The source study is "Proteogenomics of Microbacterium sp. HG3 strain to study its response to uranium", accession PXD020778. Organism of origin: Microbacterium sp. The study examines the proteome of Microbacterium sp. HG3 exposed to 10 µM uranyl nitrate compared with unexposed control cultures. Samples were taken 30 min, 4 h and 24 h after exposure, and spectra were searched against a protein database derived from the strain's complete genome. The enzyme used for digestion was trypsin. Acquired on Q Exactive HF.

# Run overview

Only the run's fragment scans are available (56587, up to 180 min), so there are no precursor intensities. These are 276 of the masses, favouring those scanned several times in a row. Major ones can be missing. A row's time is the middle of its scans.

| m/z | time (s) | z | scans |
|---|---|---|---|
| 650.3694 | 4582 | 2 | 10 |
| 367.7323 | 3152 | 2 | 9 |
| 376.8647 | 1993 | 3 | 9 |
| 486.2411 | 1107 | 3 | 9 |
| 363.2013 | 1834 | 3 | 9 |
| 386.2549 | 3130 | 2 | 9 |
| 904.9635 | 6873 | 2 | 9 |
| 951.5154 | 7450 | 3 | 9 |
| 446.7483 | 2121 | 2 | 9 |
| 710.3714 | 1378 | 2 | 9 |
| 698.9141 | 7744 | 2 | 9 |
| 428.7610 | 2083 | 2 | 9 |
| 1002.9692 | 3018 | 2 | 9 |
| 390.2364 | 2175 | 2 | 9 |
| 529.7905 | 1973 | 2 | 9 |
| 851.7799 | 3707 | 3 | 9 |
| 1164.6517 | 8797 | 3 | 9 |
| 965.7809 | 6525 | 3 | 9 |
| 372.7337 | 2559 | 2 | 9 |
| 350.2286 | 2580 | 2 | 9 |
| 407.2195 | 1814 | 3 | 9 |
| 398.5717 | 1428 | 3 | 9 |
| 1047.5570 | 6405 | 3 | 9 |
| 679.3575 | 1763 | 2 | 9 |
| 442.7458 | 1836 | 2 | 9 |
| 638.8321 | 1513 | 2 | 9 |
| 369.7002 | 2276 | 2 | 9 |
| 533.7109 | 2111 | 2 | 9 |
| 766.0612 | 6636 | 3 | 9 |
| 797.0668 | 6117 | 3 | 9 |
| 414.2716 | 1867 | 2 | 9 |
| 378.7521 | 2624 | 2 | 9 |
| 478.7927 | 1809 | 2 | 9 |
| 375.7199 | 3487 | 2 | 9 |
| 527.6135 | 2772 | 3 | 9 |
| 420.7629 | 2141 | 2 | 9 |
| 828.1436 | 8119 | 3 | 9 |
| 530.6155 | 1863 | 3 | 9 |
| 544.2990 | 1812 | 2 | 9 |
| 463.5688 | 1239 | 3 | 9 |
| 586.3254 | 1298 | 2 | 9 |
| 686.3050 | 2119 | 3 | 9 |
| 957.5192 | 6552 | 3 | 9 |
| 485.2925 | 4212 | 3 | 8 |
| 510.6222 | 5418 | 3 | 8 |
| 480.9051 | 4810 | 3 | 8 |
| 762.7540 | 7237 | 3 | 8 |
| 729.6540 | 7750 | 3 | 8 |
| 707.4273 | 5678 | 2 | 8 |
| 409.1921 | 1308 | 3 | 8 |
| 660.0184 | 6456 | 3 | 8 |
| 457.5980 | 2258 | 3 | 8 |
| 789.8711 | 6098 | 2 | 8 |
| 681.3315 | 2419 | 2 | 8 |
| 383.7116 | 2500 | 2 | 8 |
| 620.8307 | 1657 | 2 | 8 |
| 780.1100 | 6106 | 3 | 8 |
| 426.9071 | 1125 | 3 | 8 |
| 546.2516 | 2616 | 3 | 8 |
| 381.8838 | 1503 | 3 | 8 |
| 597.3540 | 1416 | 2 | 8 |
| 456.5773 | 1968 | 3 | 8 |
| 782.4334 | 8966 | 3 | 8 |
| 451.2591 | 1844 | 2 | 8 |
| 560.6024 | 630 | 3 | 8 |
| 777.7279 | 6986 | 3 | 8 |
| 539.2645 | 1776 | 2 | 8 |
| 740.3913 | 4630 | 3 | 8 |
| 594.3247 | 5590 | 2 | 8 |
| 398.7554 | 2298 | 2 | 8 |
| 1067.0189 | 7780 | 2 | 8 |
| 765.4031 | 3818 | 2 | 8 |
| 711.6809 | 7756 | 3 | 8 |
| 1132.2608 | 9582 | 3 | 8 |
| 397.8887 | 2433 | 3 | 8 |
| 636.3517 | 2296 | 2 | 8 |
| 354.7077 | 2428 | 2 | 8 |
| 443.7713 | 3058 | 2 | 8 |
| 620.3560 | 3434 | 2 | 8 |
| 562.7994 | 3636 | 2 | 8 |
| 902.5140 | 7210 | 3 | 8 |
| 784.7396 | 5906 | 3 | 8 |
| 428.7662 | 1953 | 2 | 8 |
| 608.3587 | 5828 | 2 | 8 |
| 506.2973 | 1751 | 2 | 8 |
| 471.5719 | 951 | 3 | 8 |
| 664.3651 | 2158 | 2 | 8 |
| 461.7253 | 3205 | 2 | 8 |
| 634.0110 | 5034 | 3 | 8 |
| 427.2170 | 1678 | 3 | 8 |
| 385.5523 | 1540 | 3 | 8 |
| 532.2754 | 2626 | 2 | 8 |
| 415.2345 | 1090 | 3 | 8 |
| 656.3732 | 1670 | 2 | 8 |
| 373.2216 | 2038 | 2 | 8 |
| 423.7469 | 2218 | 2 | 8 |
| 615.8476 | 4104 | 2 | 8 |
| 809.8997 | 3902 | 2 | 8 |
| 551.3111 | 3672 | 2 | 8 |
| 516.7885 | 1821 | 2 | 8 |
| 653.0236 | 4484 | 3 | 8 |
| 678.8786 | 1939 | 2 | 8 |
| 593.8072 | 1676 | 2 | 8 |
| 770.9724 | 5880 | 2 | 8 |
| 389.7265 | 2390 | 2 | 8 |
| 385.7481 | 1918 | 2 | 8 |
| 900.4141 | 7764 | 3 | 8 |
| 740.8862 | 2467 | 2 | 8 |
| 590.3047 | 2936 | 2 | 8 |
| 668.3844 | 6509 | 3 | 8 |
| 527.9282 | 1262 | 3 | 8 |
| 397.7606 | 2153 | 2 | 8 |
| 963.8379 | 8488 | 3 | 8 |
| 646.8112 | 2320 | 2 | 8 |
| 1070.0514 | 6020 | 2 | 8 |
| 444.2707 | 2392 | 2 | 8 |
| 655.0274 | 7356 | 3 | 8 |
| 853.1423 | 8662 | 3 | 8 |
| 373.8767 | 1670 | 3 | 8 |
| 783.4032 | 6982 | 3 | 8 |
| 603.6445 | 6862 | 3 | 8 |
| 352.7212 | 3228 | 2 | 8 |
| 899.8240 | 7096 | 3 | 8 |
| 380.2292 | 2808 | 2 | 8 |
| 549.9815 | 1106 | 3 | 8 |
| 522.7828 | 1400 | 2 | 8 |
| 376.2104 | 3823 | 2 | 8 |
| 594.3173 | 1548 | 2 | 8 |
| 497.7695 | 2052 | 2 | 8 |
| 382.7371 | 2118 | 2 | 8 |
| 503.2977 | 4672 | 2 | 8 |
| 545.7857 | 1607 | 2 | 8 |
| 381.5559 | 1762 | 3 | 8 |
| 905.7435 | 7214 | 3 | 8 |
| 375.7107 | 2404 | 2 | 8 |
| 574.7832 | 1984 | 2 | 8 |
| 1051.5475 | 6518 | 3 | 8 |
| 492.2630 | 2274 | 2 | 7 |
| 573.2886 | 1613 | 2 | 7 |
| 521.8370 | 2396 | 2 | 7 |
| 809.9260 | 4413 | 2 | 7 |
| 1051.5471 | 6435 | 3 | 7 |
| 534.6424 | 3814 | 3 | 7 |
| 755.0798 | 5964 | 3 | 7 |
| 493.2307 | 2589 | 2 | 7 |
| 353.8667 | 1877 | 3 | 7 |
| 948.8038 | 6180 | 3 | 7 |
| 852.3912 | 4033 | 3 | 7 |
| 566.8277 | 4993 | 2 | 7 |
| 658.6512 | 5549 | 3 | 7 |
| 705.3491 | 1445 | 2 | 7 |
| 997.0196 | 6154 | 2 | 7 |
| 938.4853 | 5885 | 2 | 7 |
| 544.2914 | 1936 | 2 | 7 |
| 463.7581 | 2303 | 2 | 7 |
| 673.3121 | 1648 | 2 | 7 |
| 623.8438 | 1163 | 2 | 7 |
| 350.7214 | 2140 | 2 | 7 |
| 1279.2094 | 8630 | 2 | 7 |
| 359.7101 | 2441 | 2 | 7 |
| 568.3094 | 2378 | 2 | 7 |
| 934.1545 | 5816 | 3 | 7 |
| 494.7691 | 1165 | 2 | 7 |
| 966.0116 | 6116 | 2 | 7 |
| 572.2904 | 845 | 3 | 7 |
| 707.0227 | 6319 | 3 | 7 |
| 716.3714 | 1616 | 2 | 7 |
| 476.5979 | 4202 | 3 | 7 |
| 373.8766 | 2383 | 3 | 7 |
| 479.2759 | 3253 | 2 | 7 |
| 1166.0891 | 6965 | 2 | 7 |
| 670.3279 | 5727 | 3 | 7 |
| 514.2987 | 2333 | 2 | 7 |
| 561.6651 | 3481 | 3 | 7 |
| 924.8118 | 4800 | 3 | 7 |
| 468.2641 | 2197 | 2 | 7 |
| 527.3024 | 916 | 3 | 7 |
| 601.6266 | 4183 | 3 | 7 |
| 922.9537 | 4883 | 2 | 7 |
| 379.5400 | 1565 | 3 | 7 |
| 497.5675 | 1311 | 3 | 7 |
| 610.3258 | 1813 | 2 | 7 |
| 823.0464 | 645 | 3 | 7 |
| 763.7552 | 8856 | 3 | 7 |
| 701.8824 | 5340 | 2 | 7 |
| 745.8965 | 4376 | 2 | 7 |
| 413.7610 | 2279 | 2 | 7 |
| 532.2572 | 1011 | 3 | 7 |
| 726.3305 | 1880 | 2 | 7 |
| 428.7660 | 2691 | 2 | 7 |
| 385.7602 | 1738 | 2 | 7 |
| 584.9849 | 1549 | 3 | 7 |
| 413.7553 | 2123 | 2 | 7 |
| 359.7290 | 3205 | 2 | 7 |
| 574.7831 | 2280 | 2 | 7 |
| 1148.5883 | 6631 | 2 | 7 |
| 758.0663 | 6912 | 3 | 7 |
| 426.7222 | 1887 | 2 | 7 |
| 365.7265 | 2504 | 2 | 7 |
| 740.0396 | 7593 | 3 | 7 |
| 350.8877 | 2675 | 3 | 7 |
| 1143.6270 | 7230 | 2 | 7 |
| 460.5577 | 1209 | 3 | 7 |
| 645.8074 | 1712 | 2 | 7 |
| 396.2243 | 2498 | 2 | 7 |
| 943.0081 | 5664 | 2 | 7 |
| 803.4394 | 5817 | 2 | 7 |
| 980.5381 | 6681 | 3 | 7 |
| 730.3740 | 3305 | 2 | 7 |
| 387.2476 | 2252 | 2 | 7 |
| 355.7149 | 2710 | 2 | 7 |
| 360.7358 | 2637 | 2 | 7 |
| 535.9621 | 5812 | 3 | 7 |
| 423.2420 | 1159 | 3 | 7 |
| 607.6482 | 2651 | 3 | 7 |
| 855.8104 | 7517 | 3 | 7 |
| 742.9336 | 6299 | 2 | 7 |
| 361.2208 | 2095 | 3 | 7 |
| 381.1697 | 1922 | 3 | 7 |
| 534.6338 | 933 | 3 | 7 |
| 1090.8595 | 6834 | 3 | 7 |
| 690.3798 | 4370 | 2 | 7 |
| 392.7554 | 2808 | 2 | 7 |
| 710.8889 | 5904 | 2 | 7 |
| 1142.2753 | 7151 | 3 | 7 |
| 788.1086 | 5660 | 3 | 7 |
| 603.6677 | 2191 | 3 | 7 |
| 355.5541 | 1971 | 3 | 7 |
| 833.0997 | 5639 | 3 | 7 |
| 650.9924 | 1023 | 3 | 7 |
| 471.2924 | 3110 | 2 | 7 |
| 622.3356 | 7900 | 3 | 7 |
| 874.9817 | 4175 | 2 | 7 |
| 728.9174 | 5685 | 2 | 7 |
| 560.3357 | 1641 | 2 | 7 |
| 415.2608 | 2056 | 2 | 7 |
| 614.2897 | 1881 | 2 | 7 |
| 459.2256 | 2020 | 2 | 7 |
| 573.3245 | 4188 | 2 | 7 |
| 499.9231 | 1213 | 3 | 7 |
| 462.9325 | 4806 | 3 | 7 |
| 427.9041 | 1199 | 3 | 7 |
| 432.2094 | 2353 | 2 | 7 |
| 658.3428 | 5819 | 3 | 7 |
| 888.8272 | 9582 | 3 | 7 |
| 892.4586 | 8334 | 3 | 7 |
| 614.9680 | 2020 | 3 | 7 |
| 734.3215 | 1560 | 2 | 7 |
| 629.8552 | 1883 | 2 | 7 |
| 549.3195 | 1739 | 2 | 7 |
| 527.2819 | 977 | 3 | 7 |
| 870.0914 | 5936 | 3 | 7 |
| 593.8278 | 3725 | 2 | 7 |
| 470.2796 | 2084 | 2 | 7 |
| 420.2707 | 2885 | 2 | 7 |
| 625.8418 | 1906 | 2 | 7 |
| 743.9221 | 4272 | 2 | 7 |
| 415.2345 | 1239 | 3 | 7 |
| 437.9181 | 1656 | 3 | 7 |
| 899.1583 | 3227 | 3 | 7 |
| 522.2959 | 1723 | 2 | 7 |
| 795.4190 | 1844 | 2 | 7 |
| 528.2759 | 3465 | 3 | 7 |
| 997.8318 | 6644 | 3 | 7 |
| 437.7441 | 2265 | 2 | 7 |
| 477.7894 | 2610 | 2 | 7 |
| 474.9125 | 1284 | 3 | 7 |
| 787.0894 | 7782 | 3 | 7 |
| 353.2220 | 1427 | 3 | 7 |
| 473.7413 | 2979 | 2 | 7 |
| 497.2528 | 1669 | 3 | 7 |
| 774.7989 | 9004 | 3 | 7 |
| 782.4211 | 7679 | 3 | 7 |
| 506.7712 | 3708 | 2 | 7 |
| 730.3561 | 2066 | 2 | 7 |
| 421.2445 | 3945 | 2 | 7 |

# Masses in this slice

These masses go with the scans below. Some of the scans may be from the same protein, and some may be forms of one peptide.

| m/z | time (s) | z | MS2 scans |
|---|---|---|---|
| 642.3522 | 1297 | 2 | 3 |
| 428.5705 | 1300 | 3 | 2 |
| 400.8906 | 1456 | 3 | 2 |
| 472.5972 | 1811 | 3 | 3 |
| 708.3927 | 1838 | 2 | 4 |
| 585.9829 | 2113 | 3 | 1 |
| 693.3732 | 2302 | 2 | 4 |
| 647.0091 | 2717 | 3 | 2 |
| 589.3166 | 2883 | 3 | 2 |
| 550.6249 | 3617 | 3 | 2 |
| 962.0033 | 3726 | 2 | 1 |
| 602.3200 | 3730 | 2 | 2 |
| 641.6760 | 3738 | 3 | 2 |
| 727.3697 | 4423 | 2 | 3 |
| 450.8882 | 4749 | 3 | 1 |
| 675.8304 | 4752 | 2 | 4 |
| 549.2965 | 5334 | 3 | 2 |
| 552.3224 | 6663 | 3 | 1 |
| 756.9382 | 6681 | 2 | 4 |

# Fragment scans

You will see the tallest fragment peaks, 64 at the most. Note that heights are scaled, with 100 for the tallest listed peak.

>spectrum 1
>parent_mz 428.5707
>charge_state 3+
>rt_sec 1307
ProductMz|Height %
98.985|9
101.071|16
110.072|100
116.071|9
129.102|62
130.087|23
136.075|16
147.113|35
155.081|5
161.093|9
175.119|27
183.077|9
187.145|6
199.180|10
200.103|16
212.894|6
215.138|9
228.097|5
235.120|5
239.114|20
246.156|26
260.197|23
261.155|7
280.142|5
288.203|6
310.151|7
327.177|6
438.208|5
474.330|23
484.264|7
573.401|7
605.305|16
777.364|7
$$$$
Best hit: HTAQDGTVTILK (confidence 0.99)
Explained peaks: y1 (147.113); y2 (260.197); y3++ (187.145); y4 (474.330); y5 (573.401); b2 (239.114); b3 (310.151); b4 (438.208); y1-H2O (129.102); y1-NH3 (130.087); internal-AQ (200.103); internal-TI (215.138); Imm-Q (101.071); Imm-H (110.072)

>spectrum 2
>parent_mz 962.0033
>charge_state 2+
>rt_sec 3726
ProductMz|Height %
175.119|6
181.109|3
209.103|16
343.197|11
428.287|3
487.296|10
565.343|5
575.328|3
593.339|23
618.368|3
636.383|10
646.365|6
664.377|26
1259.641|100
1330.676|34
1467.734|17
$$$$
Best hit: ATLGIHAPMATAVSDVAAAR (confidence 0.90)
Explained peaks: y1 (175.119); y5 (487.296); y13 (1259.641); y14 (1330.676); y15 (1467.734); b4 (343.197); b6 (593.339); b7 (664.377); b6-H2O (575.328); b7-H2O (646.365); a6 (565.343); a7 (636.383); internal-HA-CO (181.109); internal-HA (209.103)

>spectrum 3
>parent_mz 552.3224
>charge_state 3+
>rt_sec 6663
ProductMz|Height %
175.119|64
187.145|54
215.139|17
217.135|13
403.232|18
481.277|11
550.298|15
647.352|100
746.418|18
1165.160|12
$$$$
Best hit: TLTPGLNVLVPFIDR (confidence 0.90)
Explained peaks: y1 (175.119); y3 (403.232); y4 (550.298); y5 (647.352); y6 (746.418); b2 (215.139); a2 (187.145); internal-PGLNV (481.277)

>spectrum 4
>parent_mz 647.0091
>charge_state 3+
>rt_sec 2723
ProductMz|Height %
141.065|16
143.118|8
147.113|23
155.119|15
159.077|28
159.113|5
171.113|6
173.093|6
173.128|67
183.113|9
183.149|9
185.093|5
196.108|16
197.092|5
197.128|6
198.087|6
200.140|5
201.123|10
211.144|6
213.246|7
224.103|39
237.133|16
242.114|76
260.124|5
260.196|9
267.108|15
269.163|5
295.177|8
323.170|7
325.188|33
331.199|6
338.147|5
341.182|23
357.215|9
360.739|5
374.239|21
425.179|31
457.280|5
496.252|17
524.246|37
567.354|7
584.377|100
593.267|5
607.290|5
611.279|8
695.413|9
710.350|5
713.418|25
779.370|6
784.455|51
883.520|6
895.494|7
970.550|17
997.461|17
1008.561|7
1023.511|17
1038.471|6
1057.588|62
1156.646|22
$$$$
Best hit: GTTVSAEHVSSVAEPLNLK (confidence 0.99)
Explained peaks: y1 (147.113); y2 (260.196); y3 (374.239); y5 (584.377); y6 (713.418); y6++ (357.215); y7 (784.455); y8 (883.520); y9 (970.550); y10 (1057.588); y11 (1156.646); b2 (159.077); b3 (260.124); y5-NH3 (567.354); y6-H2O (695.413); b2-H2O (141.065); b3-H2O (242.114); b4-H2O (341.182); internal-VA-CO (143.118); internal-VA (171.113); internal-TV-CO (173.128); internal-TV-H2O (183.113); internal-PL-CO (183.149); internal-TV (201.123); internal-PL (211.144); internal-HV (237.133); internal-EH (267.108); internal-PLN (325.188); internal-AEH (338.147); internal-SAEH (425.179)

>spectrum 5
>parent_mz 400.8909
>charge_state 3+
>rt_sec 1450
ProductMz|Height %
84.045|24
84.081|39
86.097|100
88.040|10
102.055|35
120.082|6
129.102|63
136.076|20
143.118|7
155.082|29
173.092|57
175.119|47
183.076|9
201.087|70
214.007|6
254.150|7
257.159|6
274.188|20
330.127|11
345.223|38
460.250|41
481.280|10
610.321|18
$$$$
Best hit: EAVKAELDAVR (confidence 0.99)
Explained peaks: y1 (175.119); y2 (274.188); y3 (345.223); y4 (460.250); b2 (201.087); y2-NH3 (257.159); b2-H2O (183.076); b5-H2O (481.280); b6-H2O (610.321); a1 (102.055); a2 (173.092); Imm-E-H2O (84.045); Imm-K-NH3 (84.081); Imm-L/I (86.097); Imm-D (88.040)

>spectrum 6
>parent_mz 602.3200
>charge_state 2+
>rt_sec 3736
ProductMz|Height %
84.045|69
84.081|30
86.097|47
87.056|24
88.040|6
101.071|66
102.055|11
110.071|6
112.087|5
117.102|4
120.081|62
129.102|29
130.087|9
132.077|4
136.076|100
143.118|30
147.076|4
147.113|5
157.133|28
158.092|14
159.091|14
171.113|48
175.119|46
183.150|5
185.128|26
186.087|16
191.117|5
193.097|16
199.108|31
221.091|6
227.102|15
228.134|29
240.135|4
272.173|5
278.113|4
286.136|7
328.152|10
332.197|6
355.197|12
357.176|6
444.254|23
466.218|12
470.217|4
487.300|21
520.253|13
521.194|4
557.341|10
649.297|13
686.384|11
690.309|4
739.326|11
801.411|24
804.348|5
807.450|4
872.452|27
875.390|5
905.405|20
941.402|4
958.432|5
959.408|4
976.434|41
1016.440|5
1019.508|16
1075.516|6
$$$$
Best hit: ALFADELPATR (confidence 0.99)
Explained peaks: y1 (175.119); y4 (444.254); y5 (557.341); y6 (686.384); y7 (801.411); y8 (872.452); y9 (1019.508); b2 (185.128); b3 (332.197); y1-NH3 (158.092); a2 (157.133); Imm-E-H2O (84.045); Imm-L/I (86.097); Imm-D (88.040); Imm-E (102.055); Imm-R-NH3 (112.087); Imm-F (120.081)

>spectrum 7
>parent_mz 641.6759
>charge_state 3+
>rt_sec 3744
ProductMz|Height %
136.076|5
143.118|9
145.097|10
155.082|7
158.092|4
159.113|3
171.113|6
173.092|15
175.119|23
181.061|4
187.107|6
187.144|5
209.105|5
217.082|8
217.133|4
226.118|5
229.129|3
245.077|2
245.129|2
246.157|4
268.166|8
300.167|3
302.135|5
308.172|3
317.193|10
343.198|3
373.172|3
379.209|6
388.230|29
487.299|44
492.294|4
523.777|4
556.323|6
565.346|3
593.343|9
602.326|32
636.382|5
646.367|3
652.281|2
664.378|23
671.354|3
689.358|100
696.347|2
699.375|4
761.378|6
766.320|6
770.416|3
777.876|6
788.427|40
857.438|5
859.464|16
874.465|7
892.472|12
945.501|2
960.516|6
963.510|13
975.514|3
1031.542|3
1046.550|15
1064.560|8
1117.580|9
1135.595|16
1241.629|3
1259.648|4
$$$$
The same neutral mass as scan 2, in a different charge state and at about the same time. Recurring here: that scan's b4, b6, b7, y1, y5 and y13.
Best hit: ATLGIHAPMATAVSDVAAAR (confidence 0.99)
Explained peaks: y1 (175.119); y2 (246.157); y3 (317.193); y4 (388.230); y5 (487.299); y6 (602.326); y7 (689.358); y8 (788.427); y9 (859.464); y10 (960.516); y11 (1031.542); y13 (1259.648); b2 (173.092); b4 (343.198); b6 (593.343); b7 (664.378); b9 (892.472); b10 (963.510); b11 (1064.560); b12 (1135.595); y1-NH3 (158.092); y2-NH3 (229.129); y3-NH3 (300.167); y7-H2O (671.354); y8-H2O (770.416); y13-H2O (1241.629); b2-H2O (155.082); b3-H2O (268.166); b7-H2O (646.367); b9-H2O (874.465); b10-H2O (945.501); b11-H2O (1046.550); b11-H2O++ (523.777); b12-H2O (1117.580); a2 (145.097); a6 (565.346); a7 (636.382); internal-LG-CO (143.118); internal-VS-CO (159.113); internal-LG (171.113); internal-VS (187.107); internal-HA (209.105); internal-VSD (302.135); internal-GIH (308.172); internal-AVSD (373.172); internal-GIHA (379.209)

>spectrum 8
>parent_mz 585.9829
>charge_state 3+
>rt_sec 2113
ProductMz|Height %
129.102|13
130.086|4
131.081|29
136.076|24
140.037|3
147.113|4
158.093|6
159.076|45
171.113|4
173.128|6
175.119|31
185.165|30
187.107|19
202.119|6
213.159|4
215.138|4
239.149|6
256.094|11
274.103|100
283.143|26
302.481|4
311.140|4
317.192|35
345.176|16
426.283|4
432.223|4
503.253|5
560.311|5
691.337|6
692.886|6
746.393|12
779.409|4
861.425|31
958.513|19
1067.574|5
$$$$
Best hit: TGDVGLVRPAVSTADAAR (confidence 0.98)
Explained peaks: y1 (175.119); y3 (317.192); y4 (432.223); y5 (503.253); y7 (691.337); y9 (861.425); y10 (958.513); b2 (159.076); b3 (274.103); y1-NH3 (158.093); b3-H2O (256.094); a2 (131.081); internal-GL (171.113); internal-LV-CO (185.165); internal-VS (187.107); internal-LV (213.159); internal-GLVR (426.283)

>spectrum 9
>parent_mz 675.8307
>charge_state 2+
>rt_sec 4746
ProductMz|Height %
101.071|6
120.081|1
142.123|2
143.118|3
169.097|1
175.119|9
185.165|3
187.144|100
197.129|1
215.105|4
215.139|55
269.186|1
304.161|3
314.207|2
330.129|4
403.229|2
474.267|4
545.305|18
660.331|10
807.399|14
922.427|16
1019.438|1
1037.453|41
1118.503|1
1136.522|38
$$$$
Best hit: TLVDDFDAAVER (confidence 0.99)
Explained peaks: y1 (175.119); y2 (304.161); y3 (403.229); y4 (474.267); y5 (545.305); y6 (660.331); y7 (807.399); y8 (922.427); y9 (1037.453); y10 (1136.522); b2 (215.139); b3 (314.207); y9-H2O (1019.438); y10-H2O (1118.503); b2-H2O (197.129); a2 (187.144); internal-VDD (330.129); Imm-F (120.081)

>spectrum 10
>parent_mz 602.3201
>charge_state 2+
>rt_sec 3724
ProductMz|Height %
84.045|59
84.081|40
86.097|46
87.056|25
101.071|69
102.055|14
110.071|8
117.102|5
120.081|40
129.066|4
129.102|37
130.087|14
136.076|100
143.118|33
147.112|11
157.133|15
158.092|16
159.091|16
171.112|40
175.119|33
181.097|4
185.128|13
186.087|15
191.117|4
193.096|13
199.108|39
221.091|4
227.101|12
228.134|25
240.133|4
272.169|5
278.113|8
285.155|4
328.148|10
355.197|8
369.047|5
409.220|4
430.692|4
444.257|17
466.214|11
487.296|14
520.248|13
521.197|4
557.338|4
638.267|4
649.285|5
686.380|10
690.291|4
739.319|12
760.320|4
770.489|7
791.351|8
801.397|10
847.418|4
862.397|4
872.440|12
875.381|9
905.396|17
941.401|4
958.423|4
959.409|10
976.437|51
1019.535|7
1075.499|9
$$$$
Same precursor as scan 6 and at about the same time. Shared peaks include scan 6's b2, y1, y4, y5, y6, y7 and y8.
Best hit: ALFADELPATR (confidence 0.99)
Explained peaks: y1 (175.119); y4 (444.257); y5 (557.338); y6 (686.380); y7 (801.397); y8 (872.440); b2 (185.128); y1-NH3 (158.092); a2 (157.133); Imm-E-H2O (84.045); Imm-L/I (86.097); Imm-E (102.055); Imm-F (120.081)

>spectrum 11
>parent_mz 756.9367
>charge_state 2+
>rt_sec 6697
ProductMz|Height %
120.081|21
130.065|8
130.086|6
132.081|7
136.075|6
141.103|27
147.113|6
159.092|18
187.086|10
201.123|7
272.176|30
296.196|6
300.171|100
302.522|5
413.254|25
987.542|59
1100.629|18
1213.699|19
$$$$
Best hit: LWIIPSELTEALK (confidence 0.90)
Explained peaks: y1 (147.113); y9 (987.542); y10 (1100.629); y11 (1213.699); b2 (300.171); b3 (413.254); y1-NH3 (130.086); a2 (272.176); Imm-W (159.092)

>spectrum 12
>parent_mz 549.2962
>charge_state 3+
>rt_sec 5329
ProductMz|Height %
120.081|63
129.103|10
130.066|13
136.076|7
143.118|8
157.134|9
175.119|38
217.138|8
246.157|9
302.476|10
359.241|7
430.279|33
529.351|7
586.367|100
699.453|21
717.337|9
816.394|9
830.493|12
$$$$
Best hit: ALAM[Oxidation]GADAVMLGVALAR (confidence 0.99)
Explained peaks: y1 (175.119); y2 (246.157); y3 (359.241); y4 (430.279); y5 (529.351); y6 (586.367); y7 (699.453); y8 (830.493); b9 (816.394); a2 (157.134)

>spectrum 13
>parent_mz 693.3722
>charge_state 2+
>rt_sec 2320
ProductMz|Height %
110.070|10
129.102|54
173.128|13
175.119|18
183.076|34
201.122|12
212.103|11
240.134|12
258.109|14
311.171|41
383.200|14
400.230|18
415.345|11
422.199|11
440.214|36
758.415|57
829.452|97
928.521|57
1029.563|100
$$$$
Best hit: EAGVTVAGSLTPQR (confidence 0.99)
Explained peaks: y1 (175.119); y3 (400.230); y7 (758.415); y8 (829.452); y9 (928.521); y10 (1029.563); b3 (258.109); y3-NH3 (383.200); b2-H2O (183.076); b5-H2O (440.214); internal-VT-CO (173.128); internal-VT (201.122)

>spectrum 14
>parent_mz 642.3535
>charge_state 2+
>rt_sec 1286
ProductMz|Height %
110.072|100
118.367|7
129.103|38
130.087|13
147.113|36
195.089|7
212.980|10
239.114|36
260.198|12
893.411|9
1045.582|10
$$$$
Same neutral mass as scan 1, at another charge and at about the same time. Shared peaks include that scan's b2, y1 and y2.
Best hit: HTAQDGTVTILK (confidence 0.90)
Explained peaks: y1 (147.113); y2 (260.198); y10 (1045.582); b2 (239.114); y1-H2O (129.103); y1-NH3 (130.087); b9-H2O (893.411); Imm-H (110.072)

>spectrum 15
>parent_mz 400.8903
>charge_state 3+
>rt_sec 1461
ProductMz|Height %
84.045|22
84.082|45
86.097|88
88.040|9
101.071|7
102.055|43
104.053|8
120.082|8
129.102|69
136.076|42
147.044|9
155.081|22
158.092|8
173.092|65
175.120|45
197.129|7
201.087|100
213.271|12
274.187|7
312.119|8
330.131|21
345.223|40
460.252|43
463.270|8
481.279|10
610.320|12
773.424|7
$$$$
The same precursor as scan 5 and at about the same time. Shared peaks include that scan's b2, y1, y2, y3 and y4.
Best hit: EAVKAELDAVR (confidence 0.99)
Explained peaks: y1 (175.120); y2 (274.187); y3 (345.223); y4 (460.252); y7 (773.424); b2 (201.087); y1-NH3 (158.092); b5-H2O (481.279); b6-H2O (610.320); a1 (102.055); a2 (173.092); Imm-E-H2O (84.045); Imm-K-NH3 (84.082); Imm-L/I (86.097); Imm-D (88.040)

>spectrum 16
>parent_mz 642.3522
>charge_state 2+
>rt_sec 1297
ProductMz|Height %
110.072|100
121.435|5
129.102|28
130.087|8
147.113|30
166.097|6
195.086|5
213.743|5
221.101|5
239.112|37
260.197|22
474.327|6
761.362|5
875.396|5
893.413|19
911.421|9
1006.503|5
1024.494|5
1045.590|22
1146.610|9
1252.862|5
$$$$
Same neutral mass as scan 1, in a different charge state and at about the same time. Shared peaks include scan 1's b2, y1, y2 and y4.
Best hit: HTAQDGTVTILK (confidence 0.90)
Explained peaks: y1 (147.113); y2 (260.197); y4 (474.327); y10 (1045.590); b2 (239.112); b9 (911.421); b10 (1024.494); y1-H2O (129.102); y1-NH3 (130.087); b2-H2O (221.101); b9-H2O (893.413); b10-H2O (1006.503); Imm-H (110.072)

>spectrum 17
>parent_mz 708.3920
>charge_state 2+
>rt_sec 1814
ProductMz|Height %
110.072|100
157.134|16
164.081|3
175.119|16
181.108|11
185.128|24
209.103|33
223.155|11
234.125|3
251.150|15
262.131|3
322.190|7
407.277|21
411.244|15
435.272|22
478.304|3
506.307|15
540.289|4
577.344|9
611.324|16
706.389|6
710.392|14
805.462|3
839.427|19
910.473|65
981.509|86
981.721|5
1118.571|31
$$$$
Best hit: ALLHAAEVAEHVR (confidence 0.99)
Explained peaks: y1 (175.119); y3 (411.244); y4 (540.289); y5 (611.324); y6 (710.392); y7 (839.427); y8 (910.473); y9 (981.509); y10 (1118.571); b2 (185.128); b4 (435.272); b5 (506.307); b6 (577.344); b7 (706.389); b8 (805.462); a2 (157.134); a4 (407.277); internal-HA-CO (181.108); internal-HA (209.103); internal-LH-CO (223.155); internal-LH (251.150); internal-LHA (322.190); Imm-H (110.072)

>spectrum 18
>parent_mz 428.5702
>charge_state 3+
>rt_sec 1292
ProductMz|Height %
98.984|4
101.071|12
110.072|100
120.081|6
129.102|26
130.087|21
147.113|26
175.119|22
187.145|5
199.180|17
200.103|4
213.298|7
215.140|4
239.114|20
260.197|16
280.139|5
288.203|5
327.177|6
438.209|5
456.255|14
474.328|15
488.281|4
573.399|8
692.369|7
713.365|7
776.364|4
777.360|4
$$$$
The same neutral mass as scan 16, in a different charge state and at about the same time. The peaks in common include that scan's b2, y1, y2 and y4.
Best hit: HTAQDGTVTILK (confidence 0.99)
Explained peaks: y1 (147.113); y2 (260.197); y3++ (187.145); y4 (474.328); y5 (573.399); b2 (239.114); b4 (438.209); y1-H2O (129.102); y1-NH3 (130.087); internal-AQ (200.103); internal-TI (215.140); Imm-Q (101.071); Imm-H (110.072)

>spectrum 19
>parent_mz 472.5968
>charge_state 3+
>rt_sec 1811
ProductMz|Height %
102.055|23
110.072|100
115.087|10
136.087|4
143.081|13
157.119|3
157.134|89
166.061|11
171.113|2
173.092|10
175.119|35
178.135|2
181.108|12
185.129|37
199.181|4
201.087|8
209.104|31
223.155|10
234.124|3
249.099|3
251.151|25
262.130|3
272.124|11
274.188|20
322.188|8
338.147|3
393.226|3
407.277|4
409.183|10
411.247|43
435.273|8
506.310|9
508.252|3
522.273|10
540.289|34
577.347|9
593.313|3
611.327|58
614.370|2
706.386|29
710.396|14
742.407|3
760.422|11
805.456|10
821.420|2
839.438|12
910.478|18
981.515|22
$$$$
The same neutral mass as scan 17, in a different charge state and at about the same time. The peaks in common include scan 17's y1, y3, y4, y5, y6, y7, y8 and y9.
Best hit: ALLHAAEVAEHVR (confidence 0.99)
Explained peaks: y1 (175.119); y2 (274.188); y3 (411.247); y4 (540.289); y5 (611.327); y6 (710.396); y7 (839.438); y8 (910.478); y9 (981.515); b2 (185.129); b4 (435.273); b5 (506.310); b6 (577.347); b7 (706.386); b8 (805.456); y5-H2O (593.313); a2 (157.134); a4 (407.277); internal-AA-CO (115.087); internal-AA (143.081); internal-VA (171.113); internal-AE-CO (173.092); internal-HA-CO (181.108); internal-AE (201.087); internal-HA (209.104); internal-LH-CO (223.155); internal-LH (251.151); internal-AAE (272.124); internal-LHA (322.188); internal-AEH (338.147); internal-LHAA (393.226); internal-HAAE (409.183); Imm-E (102.055); Imm-H (110.072)

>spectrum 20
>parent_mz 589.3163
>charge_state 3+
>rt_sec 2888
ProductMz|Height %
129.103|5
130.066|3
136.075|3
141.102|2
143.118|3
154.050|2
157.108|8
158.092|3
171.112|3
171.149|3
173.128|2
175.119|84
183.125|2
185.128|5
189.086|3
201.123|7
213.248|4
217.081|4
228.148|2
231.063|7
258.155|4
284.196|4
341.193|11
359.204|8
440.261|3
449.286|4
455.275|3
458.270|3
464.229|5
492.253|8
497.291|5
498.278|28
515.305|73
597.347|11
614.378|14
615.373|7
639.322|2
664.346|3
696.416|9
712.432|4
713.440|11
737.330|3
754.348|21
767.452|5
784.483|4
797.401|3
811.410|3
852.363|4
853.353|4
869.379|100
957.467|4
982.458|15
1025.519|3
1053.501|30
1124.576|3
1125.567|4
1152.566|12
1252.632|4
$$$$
Best hit: RAYTFDDIAVVPSRR (confidence 0.99)
Explained peaks: y1 (175.119); y4 (515.305); y4++ (258.155); y5 (614.378); y6 (713.440); y7 (784.483); y8++ (449.286); b2 (228.148); b4 (492.253); b5 (639.322); b6 (754.348); b7 (869.379); b8 (982.458); b9 (1053.501); b10 (1152.566); y1-H2O (157.108); y1-NH3 (158.092); y4-H2O (497.291); y4-NH3 (498.278); y5-NH3 (597.347); y6-NH3 (696.416); y7-NH3 (767.452); b6-NH3 (737.330); b7-NH3 (852.363); a10 (1124.576); internal-AV-CO (143.118); internal-AV (171.112); internal-IA (185.128); internal-DD (231.063); internal-IAV (284.196); internal-PSR (341.193); internal-VPSR (440.261); Imm-Y (136.075)
Likely interfering peptide: SEVLRDQEFTVGTMR (3+, m/z 589.96): b2 (217.081); y4 (464.229); y6 (664.346); y7 (811.410); b8 (957.467)

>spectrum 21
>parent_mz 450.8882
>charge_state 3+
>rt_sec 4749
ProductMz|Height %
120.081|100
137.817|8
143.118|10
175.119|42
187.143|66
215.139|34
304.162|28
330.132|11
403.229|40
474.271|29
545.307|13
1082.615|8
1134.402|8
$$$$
Same neutral mass as scan 9, at another charge and at about the same time. Shared peaks include scan 9's b2, y1, y2, y3, y4 and y5.
Best hit: TLVDDFDAAVER (confidence 0.99)
Explained peaks: y1 (175.119); y2 (304.162); y3 (403.229); y4 (474.271); y5 (545.307); b2 (215.139); a2 (187.143); internal-VDD (330.132); Imm-F (120.081)

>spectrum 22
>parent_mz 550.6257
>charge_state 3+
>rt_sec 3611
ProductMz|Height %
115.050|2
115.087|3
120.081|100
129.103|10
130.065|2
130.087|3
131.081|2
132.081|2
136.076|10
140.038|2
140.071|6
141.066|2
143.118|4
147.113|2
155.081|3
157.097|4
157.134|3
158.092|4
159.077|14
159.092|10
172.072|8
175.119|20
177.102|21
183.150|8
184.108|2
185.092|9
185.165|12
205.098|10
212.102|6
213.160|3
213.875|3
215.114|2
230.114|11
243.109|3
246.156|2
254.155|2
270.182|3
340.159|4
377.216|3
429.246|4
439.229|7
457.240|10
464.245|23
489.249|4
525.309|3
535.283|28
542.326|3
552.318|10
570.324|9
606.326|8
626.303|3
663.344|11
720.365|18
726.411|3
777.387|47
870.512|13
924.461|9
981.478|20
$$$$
Best hit: TGAAGVLVGFGGGAASTTR (confidence 0.99)
Explained peaks: y1 (175.119); y3 (377.216); y4 (464.245); y5 (535.283); y6 (606.326); y7 (663.344); y8 (720.365); y9 (777.387); y10 (924.461); y11 (981.478); b2 (159.077); b3 (230.114); b6 (457.240); b7 (570.324); b9 (726.411); y1-NH3 (158.092); b2-H2O (141.066); b3-H2O (212.102); b5-H2O (340.159); b6-H2O (439.229); b7-H2O (552.318); a2 (131.081); a6 (429.246); internal-GG (115.050); internal-GV-CO (129.103); internal-GV (157.097); internal-GGG (172.072); internal-GF-CO (177.102); internal-VL-CO (185.165); internal-GF (205.098); internal-VL (213.160); internal-GGGA (243.109); internal-GVL (270.182); Imm-F (120.081)

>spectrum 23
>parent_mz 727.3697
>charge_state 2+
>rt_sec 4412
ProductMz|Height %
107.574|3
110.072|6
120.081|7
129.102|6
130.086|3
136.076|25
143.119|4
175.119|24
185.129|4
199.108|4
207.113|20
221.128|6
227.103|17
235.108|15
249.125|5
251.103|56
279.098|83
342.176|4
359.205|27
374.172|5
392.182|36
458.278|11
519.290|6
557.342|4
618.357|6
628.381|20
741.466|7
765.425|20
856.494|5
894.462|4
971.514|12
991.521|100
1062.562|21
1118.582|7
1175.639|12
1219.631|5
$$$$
Best hit: AYTFDDIAVVPSR (confidence 0.99)
Explained peaks: y1 (175.119); y3 (359.205); y4 (458.278); y5 (557.342); y6 (628.381); y7 (741.466); y8 (856.494); y9 (971.514); y10 (1118.582); y11 (1219.631); b2 (235.108); y3-NH3 (342.176); a2 (207.113); Imm-F (120.081); Imm-Y (136.076)
Likely interfering peptide: DYLAPEFVTATAR (2+, m/z 727.37): b2 (279.098); b3 (392.182); y5 (519.290); y6 (618.357); y7 (765.425); y9 (991.521); y10 (1062.562); y11 (1175.639)

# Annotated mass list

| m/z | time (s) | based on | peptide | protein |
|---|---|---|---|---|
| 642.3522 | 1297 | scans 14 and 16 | HTAQDGTVTILK | - |
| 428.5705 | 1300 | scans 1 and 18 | HTAQDGTVTILK | - |
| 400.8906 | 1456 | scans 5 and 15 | EAVKAELDAVR | menD |
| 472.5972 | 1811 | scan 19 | ALLHAAEVAEHVR | - |
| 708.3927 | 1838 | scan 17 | ALLHAAEVAEHVR | - |
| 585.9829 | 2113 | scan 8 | TGDVGLVRPAVSTADAAR | - |
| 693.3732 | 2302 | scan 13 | EAGVTVAGSLTPQR | GuaB3 family IMP dehydrogenase-related protein (A0ACD4BCW0) |
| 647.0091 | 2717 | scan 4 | GTTVSAEHVSSVAEPLNLK | GuaB3 family IMP dehydrogenase-related protein (A0ACD4BCW0) |
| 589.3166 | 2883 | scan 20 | RAYTFDDIAVVPSRR | GuaB3 family IMP dehydrogenase-related protein (A0ACD4BCW0) |
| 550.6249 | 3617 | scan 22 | TGAAGVLVGFGGGAASTTR | GuaB3 family IMP dehydrogenase-related protein (A0ACD4BCW0) |
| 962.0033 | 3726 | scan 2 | ATLGIHAPMATAVSDVAAAR | GuaB3 family IMP dehydrogenase-related protein (A0ACD4BCW0) |
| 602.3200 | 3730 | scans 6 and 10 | ALFADELPATR | - |
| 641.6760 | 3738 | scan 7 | ATLGIHAPMATAVSDVAAAR | GuaB3 family IMP dehydrogenase-related protein (A0ACD4BCW0) |
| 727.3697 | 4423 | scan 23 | AYTFDDIAVVPSR | GuaB3 family IMP dehydrogenase-related protein (A0ACD4BCW0) |
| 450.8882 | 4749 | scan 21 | TLVDDFDAAVER | - |
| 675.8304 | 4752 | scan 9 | TLVDDFDAAVER | - |
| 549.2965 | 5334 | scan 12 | ALAM[Oxidation]GADAVMLGVALAR | GuaB3 family IMP dehydrogenase-related protein (A0ACD4BCW0) |
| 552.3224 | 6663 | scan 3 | TLTPGLNVLVPFIDR | SPFH/Band 7/PHB domain protein (A0ACD4BBE4) |
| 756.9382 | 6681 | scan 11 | LWIIPSELTEALK | SPFH/Band 7/PHB domain protein (A0ACD4BBE4) |

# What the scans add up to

- Scans 2, 4, 7, 12, 13, 20, 22 and 23: 7 peptides of GuaB3 family IMP dehydrogenase-related protein (NMQ05_05310, A0ACD4BCW0, Microbacterium maritypicum). These scans cover residues 13-27, 128-141, 161-179, 206-244 and 273-289 of its 371 residues.
- Scans 3 and 11: 2 peptides of SPFH/Band 7/PHB domain protein (NMQ05_09130, A0ACD4BBE4, Microbacterium maritypicum). These scans cover residues 51-65 and 276-288 of its 309 residues.